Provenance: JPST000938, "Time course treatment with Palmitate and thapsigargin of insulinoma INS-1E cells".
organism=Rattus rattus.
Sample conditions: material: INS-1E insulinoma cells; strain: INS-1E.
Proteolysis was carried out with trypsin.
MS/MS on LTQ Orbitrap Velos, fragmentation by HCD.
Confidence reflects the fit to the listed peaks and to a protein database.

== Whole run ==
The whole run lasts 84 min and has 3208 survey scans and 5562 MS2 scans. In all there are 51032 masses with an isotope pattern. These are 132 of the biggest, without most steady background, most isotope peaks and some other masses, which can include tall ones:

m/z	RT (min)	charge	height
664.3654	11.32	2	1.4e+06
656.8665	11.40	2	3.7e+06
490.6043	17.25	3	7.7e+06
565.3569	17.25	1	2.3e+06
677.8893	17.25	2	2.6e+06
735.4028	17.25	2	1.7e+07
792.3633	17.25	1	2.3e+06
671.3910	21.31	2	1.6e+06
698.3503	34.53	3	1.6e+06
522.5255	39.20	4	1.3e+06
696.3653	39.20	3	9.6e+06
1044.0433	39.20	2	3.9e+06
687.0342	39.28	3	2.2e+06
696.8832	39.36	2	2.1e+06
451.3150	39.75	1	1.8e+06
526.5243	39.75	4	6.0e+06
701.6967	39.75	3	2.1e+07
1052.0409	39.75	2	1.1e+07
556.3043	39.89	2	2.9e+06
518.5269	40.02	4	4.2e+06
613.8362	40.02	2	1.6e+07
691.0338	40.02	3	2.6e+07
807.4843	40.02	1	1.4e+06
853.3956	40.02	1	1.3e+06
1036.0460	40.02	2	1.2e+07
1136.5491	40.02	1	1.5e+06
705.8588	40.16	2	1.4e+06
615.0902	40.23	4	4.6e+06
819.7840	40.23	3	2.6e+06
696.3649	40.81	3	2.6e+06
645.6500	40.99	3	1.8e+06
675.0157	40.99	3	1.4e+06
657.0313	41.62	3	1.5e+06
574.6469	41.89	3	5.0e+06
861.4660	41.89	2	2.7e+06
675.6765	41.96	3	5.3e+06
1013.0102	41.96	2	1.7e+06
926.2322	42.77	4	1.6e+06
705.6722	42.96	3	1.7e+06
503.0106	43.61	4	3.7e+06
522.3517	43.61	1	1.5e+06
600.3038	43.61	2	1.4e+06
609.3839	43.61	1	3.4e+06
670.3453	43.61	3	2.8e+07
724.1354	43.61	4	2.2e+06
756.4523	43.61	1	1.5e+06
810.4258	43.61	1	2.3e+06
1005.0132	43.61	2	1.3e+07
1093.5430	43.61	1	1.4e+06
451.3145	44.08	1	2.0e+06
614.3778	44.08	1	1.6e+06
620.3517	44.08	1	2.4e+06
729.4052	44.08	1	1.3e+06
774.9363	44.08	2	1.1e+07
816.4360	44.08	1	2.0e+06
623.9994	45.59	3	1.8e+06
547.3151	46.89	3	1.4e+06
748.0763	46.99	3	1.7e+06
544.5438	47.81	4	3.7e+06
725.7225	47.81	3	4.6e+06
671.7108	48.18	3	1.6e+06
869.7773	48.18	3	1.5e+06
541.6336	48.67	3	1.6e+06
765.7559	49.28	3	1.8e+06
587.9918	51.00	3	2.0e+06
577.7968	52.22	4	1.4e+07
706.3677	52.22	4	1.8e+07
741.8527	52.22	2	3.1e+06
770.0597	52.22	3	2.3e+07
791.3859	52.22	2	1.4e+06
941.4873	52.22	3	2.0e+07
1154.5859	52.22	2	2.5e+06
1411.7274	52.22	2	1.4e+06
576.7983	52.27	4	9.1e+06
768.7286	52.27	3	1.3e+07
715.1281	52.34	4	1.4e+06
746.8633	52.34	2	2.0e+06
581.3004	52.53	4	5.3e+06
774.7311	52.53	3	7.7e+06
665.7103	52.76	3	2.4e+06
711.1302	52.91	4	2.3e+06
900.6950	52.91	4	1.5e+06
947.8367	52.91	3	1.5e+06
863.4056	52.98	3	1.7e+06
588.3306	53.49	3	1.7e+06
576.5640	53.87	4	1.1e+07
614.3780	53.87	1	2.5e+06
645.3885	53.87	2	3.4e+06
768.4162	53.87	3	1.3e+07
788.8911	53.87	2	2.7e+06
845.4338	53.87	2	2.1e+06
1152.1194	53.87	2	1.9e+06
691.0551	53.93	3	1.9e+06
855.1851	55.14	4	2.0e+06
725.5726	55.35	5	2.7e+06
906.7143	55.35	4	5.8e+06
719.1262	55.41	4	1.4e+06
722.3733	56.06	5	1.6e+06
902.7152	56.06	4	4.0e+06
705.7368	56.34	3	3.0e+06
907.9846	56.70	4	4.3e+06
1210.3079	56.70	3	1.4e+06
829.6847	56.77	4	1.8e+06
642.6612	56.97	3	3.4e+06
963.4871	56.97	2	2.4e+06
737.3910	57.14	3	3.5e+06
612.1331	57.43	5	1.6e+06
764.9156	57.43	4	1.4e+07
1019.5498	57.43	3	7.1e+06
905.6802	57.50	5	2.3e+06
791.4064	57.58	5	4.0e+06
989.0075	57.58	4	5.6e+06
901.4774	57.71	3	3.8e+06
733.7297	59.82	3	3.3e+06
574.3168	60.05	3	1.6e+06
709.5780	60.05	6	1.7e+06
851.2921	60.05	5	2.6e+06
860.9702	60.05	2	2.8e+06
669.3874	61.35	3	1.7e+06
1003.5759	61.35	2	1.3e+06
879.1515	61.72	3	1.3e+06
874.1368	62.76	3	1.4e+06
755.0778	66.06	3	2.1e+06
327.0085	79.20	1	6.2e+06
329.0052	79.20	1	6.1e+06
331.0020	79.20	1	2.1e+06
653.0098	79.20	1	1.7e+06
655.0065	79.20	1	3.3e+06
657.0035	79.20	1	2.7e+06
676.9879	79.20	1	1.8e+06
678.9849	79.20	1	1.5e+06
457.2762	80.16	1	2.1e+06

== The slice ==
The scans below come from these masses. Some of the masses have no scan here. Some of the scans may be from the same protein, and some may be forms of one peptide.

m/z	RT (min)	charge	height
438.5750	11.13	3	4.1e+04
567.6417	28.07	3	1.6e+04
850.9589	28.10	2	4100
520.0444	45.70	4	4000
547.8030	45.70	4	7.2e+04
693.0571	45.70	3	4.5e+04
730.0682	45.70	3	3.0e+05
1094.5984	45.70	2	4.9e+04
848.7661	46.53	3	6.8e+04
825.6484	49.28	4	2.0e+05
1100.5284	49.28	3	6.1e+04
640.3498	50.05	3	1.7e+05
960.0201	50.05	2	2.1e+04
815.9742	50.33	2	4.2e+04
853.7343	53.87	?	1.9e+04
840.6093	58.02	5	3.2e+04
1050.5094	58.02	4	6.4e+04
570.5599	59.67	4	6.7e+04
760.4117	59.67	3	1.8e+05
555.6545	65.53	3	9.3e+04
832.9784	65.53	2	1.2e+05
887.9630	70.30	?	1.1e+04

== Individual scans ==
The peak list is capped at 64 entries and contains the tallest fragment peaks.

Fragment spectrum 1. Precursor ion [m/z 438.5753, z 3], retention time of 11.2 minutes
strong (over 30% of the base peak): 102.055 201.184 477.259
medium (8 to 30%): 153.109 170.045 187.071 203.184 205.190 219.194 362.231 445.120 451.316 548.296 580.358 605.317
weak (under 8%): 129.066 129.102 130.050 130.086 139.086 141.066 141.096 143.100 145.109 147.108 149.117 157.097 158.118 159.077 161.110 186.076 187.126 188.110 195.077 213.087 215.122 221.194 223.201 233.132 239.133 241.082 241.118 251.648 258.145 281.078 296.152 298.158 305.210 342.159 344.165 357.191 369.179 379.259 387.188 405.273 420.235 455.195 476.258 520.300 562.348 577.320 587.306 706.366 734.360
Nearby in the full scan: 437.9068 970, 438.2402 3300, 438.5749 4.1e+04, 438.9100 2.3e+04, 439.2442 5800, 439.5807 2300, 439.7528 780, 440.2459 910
Top candidate: (itraq8)-GDAGEEK(itraq8) (confident)
Peak annotations:
102.055: Imm-E
129.066: internal AG
159.077: internal DA-28
187.071: internal DA
305.210: cleaved tag
362.231: b(1)
451.316: y(1)
477.259: b(2)
520.300: a(3)
548.296: b(3)
562.348: y(2)-18
577.320: a(4)
580.358: y(2)
587.306: b(4)-18
605.317: b(4)
706.366: a(5)
734.360: b(5)

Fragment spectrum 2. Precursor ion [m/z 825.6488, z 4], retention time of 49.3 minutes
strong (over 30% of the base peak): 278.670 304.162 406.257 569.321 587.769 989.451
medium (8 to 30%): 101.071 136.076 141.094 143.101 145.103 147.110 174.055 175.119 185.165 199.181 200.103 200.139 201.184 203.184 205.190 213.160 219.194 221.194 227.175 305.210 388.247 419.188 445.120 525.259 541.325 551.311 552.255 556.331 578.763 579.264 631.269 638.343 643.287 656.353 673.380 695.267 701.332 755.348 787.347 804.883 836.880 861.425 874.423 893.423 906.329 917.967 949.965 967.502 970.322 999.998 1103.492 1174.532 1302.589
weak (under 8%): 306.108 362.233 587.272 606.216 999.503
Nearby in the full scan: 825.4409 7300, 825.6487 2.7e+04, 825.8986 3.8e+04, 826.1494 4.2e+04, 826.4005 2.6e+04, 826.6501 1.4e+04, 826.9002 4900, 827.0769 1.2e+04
Top candidate: (itraq8)-TYSW(diox)DNAQVLLVGNK(itraq8)C(cam)DM(ox)EDER (fairly confident)
Peak annotations:
101.071: Imm-Q
136.076: Imm-Y
175.119: y(1)
185.165: internal VL-28
199.181: internal LL-28
200.103: internal AQ
213.160: internal VL
227.175: internal LL
304.162: y(2)
305.210: cleaved tag
306.108: internal SW(diox)
406.257: b(1)
419.188: y(3)
541.325: a(2)
551.311: b(2)-18
569.321: b(2)
631.269: y(5)-64
638.343: b(3)-18
656.353: b(3)
695.267: y(5)
755.348: y(10)-64(2+)
787.347: y(10)(2+)
804.883: y(11)-64(2+)
836.880: y(11)(2+)
861.425: y(12)-64(2+)
874.423: b(4)
893.423: y(12)(2+)
906.329: y(7)-64
917.967: y(13)-64(2+)
949.965: y(13)(2+)
967.502: y(14)-64(2+)
970.322: y(7)
989.451: b(5)
999.503: y(14)(2+)
999.998: y(14)(2+) M+1
1103.492: b(6)
1174.532: b(7)
1302.589: b(8)

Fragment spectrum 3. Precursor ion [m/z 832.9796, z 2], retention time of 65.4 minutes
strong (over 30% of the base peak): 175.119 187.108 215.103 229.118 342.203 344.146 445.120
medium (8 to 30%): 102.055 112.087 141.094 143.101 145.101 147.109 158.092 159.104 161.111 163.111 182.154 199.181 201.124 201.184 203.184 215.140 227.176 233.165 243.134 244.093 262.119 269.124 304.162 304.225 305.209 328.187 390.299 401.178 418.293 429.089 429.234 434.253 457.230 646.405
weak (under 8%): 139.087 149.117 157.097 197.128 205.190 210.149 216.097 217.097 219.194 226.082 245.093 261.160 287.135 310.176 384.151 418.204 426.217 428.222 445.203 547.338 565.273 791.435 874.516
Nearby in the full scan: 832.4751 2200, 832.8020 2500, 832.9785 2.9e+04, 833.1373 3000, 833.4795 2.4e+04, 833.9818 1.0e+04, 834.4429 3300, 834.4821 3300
Top candidate: (itraq8)-ILDVEIIFNER (confident)
Peak annotations:
102.055: Imm-E
112.087: Imm-R-17
158.092: y(1)-17
175.119: y(1)
287.135: y(2)-17
304.162: y(2)
305.209: cleaved tag
390.299: a(1)
401.178: y(3)-17
418.204: y(3)
418.293: b(1)
565.273: y(4)
646.405: b(3)
791.435: y(6)
874.516: b(5)

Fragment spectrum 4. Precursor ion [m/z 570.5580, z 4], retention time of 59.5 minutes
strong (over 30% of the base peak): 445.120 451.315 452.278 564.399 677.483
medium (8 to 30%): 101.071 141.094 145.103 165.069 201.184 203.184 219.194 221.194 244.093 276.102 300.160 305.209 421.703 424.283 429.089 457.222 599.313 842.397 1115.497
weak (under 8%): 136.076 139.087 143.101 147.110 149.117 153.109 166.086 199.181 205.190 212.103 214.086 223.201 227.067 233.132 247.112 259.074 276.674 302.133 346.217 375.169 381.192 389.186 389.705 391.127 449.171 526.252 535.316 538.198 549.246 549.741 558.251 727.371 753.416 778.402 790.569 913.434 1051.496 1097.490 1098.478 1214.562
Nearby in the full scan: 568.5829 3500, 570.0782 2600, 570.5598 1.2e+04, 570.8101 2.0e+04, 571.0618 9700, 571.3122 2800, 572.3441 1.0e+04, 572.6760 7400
Top candidate: (itraq8)-FM(ox)QDASDVM(ox)QLLLK(itraq8) (confident)
Peak annotations:
101.071: Imm-Q
244.093: internal QD
247.112: internal VM(ox)
276.102: internal M(ox)Q
302.133: internal SDV
305.209: cleaved tag
375.169: internal VM(ox)Q
389.186: internal M(ox)QL
391.127: internal M(ox)QD
424.283: a(1)
449.171: internal SDVM(ox)
451.315: y(1)
452.278: b(1)
535.316: b(2)-64
564.399: y(2)
599.313: b(2)
677.483: y(3)
727.371: b(3)
778.402: b(4)-64
790.569: y(4)
842.397: b(4)
913.434: b(5)
1051.496: b(7)-64
1097.490: b(7)-18
1115.497: b(7)
1214.562: b(8)

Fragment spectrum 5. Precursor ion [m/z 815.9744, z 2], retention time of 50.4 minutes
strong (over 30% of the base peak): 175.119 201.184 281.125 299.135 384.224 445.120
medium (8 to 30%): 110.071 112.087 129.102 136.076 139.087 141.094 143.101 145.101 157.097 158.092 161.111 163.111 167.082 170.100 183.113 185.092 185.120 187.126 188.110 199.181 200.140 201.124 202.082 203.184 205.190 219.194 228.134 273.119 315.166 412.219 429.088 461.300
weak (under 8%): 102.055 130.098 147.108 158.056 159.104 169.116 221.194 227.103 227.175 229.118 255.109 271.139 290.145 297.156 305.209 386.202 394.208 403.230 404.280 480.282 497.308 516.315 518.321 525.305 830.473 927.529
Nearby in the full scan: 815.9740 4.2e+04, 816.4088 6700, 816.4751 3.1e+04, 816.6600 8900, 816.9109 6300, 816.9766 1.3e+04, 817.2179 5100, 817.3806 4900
Top candidate: unidentified

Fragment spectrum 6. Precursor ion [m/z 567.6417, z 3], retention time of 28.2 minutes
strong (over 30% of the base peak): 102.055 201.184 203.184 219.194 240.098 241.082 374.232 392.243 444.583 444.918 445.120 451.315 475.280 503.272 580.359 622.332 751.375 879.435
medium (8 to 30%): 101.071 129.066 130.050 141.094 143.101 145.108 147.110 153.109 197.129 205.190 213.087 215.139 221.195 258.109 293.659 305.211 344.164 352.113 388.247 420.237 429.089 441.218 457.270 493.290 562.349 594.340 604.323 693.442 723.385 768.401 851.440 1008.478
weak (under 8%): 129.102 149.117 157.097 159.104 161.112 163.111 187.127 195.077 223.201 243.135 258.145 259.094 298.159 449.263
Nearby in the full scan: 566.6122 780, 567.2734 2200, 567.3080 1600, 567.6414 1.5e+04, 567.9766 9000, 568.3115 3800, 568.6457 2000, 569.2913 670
Top candidate: (itraq8)-STEEQELEK(itraq8) (confident)
Peak annotations:
101.071: Imm-Q
102.055: Imm-E
305.211: cleaved tag
392.243: b(1)
451.315: y(1)
475.280: b(2)-18
493.290: b(2)
562.349: y(2)-18
580.359: y(2)
594.340: a(3)
604.323: b(3)-18
622.332: b(3)
693.442: y(3)
723.385: a(4)
751.375: b(4)
851.440: a(5)
879.435: b(5)
1008.478: b(6)

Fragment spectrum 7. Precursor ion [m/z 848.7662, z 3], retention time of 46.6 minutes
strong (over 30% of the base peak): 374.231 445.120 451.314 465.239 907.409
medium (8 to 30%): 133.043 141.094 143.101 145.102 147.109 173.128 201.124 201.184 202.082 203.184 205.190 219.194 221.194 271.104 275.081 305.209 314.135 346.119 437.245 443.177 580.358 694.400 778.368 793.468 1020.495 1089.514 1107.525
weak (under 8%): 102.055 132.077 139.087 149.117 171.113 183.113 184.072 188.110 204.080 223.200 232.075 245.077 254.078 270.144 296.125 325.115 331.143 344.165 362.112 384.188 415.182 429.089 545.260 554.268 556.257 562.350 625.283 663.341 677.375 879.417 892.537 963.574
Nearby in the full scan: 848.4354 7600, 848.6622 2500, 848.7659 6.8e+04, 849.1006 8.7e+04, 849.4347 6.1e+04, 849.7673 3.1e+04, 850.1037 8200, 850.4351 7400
Top candidate: (itraq8)-C(cam)PTDELSLSNC(cam)AVVNEK(itraq8) (confident)
Peak annotations:
102.055: Imm-E
133.043: Imm-C(cam)
171.113: internal AV
173.128: internal LS-28
183.113: internal LS-18
184.072: internal SN-18
201.124: internal LS
202.082: internal SN
204.080: internal C(cam)A-28
232.075: internal C(cam)A
245.077: internal DE
275.081: internal NC(cam)
296.125: internal PTD-18
305.209: cleaved tag
314.135: internal PTD
331.143: internal C(cam)AV
346.119: internal TDE
362.112: internal SNC(cam)
437.245: a(1)
443.177: internal PTDE
451.314: y(1)
465.239: b(1)
556.257: internal PTDEL
562.350: y(2)-18
580.358: y(2)
663.341: b(3)
677.375: y(3)-17
694.400: y(3)
778.368: b(4)
793.468: y(4)
879.417: a(5)
892.537: y(5)
907.409: b(5)
963.574: y(6)
1020.495: b(6)
1089.514: b(7)-18
1107.525: b(7)

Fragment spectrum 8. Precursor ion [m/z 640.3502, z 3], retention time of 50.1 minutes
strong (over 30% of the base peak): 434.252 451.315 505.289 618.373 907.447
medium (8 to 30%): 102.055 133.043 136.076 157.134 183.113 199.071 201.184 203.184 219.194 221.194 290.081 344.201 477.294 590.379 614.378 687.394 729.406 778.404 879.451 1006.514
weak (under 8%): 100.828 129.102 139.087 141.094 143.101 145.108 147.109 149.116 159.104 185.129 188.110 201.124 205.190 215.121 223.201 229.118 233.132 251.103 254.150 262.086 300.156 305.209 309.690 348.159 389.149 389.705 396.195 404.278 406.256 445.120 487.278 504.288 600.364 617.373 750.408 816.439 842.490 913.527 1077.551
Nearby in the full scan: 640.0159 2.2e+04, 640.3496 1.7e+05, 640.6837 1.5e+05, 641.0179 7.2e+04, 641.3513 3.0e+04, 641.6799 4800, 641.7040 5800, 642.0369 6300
Top candidate: (itraq8)-EAIC(cam)EVALDYK(itraq8) (confident)
Peak annotations:
102.055: Imm-E
133.043: Imm-C(cam)
136.076: Imm-Y
157.134: internal AI-28
185.129: internal AI
201.124: internal EV-28
229.118: internal EV
262.086: internal C(cam)E-28
290.081: internal C(cam)E
300.156: internal EVA
305.209: cleaved tag
389.149: internal C(cam)EV
406.256: a(1)
434.252: b(1)
451.315: y(1)
477.294: a(2)
487.278: b(2)-18
505.289: b(2)
590.379: a(3)
600.364: b(3)-18
614.378: y(2)
618.373: b(3)
729.406: y(3)
750.408: a(4)
778.404: b(4)
842.490: y(4)
879.451: a(5)
907.447: b(5)
913.527: y(5)
1006.514: b(6)
1077.551: b(7)

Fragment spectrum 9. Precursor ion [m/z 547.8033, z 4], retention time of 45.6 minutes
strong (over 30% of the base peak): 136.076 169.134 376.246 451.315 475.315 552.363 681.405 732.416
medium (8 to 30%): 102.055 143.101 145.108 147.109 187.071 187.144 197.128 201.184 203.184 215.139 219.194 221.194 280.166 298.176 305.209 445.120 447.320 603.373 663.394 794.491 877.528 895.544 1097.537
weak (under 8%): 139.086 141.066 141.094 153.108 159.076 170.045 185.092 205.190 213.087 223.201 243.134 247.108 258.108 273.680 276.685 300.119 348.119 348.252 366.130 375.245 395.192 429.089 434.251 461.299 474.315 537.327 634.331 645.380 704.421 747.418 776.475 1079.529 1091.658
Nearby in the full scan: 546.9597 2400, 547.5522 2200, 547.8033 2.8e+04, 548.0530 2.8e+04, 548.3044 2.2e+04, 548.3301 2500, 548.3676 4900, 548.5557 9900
Top candidate: (itraq8)-AVAGEYSDPVTLETK(itraq8) (confident)
Peak annotations:
102.055: Imm-E
136.076: Imm-Y
159.076: internal GE-28
169.134: internal PV-28
185.092: internal DP-28
187.071: internal GE
187.144: internal TL-28
197.128: internal PV
213.087: internal DP
215.139: internal TL
243.134: internal LE
258.108: internal AGE
276.685: y(2)(2+)
280.166: internal PVT-18
298.176: internal PVT
300.119: internal SDP
305.209: cleaved tag
348.119: internal YSD-18
348.252: a(1)
366.130: internal YSD
376.246: b(1)
447.320: a(2)
451.315: y(1)
475.315: b(2)
537.327: y(7)-18(2+)
552.363: y(2)
603.373: b(4)
663.394: y(3)-18
681.405: y(3)
704.421: a(5)
732.416: b(5)
776.475: y(4)-18
794.491: y(4)
877.528: y(5)-18
895.544: y(5)
1079.529: b(8)-18
1091.658: y(7)
1097.537: b(8)

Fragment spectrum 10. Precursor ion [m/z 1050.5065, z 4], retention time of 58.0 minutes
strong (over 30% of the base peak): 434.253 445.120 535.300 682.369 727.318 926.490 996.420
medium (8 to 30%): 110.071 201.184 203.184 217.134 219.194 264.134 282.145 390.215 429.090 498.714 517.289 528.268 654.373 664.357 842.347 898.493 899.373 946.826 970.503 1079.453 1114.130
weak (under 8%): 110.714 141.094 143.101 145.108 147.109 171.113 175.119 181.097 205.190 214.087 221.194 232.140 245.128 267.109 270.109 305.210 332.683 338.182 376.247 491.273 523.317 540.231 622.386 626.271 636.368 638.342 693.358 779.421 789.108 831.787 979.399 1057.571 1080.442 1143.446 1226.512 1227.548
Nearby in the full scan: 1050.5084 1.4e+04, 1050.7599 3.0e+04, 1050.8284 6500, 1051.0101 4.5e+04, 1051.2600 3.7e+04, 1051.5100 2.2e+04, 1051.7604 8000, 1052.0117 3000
Top candidate: (itraq8)-ETFPFPTTLDIDK(itraq8)LHESEEAFM(ox)PGDTC(cam)QYR (confident)
Peak annotations:
110.071: Imm-H
175.119: y(1)
217.134: internal FP-28
245.128: internal FP
267.109: internal HE
270.109: internal PGD
305.210: cleaved tag
338.182: y(2)
434.253: b(1)
498.714: y(8)(2+)
517.289: b(2)-18
528.268: internal PTTLD
535.300: b(2)
626.271: y(4)
654.373: a(3)
664.357: b(3)-18
682.369: b(3)
727.318: y(5)
779.421: b(4)
831.787: b(16)(3+)
842.347: y(6)
898.493: a(5)
899.373: y(7)
926.490: b(5)
946.826: b(19)(3+)
970.503: b(20)(3+)
979.399: y(8)-17
996.420: y(8)
1057.571: b(13)(2+)
1079.453: y(9)-64
1080.442: y(9)-64 M+1
1114.130: b(14)(2+)
1143.446: y(9)
1226.512: y(10)-64

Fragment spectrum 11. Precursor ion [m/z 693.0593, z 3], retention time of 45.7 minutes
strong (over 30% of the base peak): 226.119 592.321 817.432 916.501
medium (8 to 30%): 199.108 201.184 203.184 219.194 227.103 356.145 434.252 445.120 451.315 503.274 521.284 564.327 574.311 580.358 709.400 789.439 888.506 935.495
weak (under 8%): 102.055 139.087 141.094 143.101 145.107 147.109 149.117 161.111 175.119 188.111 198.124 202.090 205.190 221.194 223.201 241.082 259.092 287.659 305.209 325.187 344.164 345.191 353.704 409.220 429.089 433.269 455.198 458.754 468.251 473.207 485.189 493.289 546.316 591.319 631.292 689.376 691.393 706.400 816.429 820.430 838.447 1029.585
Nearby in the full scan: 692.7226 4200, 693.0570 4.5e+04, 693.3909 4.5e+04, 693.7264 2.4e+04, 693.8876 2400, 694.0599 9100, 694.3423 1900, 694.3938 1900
Top candidate: (itraq8)-ESAPQVLLPEEEK(itraq8) (confident)
Peak annotations:
102.055: Imm-E
198.124: internal PQ-28
199.108: internal PE-28
226.119: internal PQ
227.103: internal PE
241.082: internal EE-18
259.092: internal EE
305.209: cleaved tag
325.187: internal PQV
356.145: internal PEE
434.252: b(1)
451.315: y(1)
468.251: y(5)(2+)
485.189: internal PEEE
493.289: a(2)
503.274: b(2)-18
521.284: b(2)
564.327: a(3)
574.311: b(3)-18
580.358: y(2)
592.321: b(3)
689.376: b(4)
691.393: y(3)-18
709.400: y(3)
789.439: a(5)
817.432: b(5)
820.430: y(4)-18
838.447: y(4)
888.506: a(6)
916.501: b(6)
935.495: y(5)
1029.585: b(7)

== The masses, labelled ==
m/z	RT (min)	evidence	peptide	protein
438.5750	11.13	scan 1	(itraq8)-GDAGEEK(itraq8)	Chgb
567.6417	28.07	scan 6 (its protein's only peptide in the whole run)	(itraq8)-STEEQELEK(itraq8)	Tpx2 (rests on one peptide)
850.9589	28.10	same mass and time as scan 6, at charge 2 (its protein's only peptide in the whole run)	(itraq8)-STEEQELEK(itraq8)	Tpx2 (rests on one peptide)
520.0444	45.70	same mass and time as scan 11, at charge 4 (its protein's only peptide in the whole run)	(itraq8)-ESAPQVLLPEEEK(itraq8)	Arhgef7 (rests on one peptide)
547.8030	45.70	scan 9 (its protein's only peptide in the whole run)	(itraq8)-AVAGEYSDPVTLETK(itraq8)	Fsd1l (rests on one peptide)
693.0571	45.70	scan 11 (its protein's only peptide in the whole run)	(itraq8)-ESAPQVLLPEEEK(itraq8)	Arhgef7 (rests on one peptide)
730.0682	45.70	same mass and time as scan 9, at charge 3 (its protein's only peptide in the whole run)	(itraq8)-AVAGEYSDPVTLETK(itraq8)	Fsd1l (rests on one peptide)
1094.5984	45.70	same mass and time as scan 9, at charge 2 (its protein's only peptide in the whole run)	(itraq8)-AVAGEYSDPVTLETK(itraq8)	Fsd1l (rests on one peptide)
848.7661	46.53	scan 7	(itraq8)-C(cam)PTDELSLSNC(cam)AVVNEK(itraq8)	Nsf
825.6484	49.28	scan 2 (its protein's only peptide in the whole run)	(itraq8)-TYSW(diox)DNAQVLLVGNK(itraq8)C(cam)DM(ox)EDER	Rab3a (rests on one peptide)
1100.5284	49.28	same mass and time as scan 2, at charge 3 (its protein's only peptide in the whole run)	(itraq8)-TYSW(diox)DNAQVLLVGNK(itraq8)C(cam)DM(ox)EDER	Rab3a (rests on one peptide)
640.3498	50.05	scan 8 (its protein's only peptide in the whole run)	(itraq8)-EAIC(cam)EVALDYK(itraq8)	Sptbn1 (rests on one peptide)
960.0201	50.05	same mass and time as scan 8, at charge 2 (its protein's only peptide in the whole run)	(itraq8)-EAIC(cam)EVALDYK(itraq8)	Sptbn1 (rests on one peptide)
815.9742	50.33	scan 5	no label	-
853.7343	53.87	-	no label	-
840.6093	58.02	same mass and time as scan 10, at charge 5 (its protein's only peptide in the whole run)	(itraq8)-ETFPFPTTLDIDK(itraq8)LHESEEAFM(ox)PGDTC(cam)QYR	C9h2orf88 (rests on one peptide)
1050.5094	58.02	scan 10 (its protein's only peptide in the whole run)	(itraq8)-ETFPFPTTLDIDK(itraq8)LHESEEAFM(ox)PGDTC(cam)QYR	C9h2orf88 (rests on one peptide)
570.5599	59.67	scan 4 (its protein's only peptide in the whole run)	(itraq8)-FM(ox)QDASDVM(ox)QLLLK(itraq8)	Ipo5 (rests on one peptide)
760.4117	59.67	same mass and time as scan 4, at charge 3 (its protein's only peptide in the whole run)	(itraq8)-FM(ox)QDASDVM(ox)QLLLK(itraq8)	Ipo5 (rests on one peptide)
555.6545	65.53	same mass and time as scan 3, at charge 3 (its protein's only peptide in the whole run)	(itraq8)-ILDVEIIFNER	Rbfox2 (rests on one peptide)
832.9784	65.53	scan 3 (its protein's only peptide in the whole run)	(itraq8)-ILDVEIIFNER	Rbfox2 (rests on one peptide)
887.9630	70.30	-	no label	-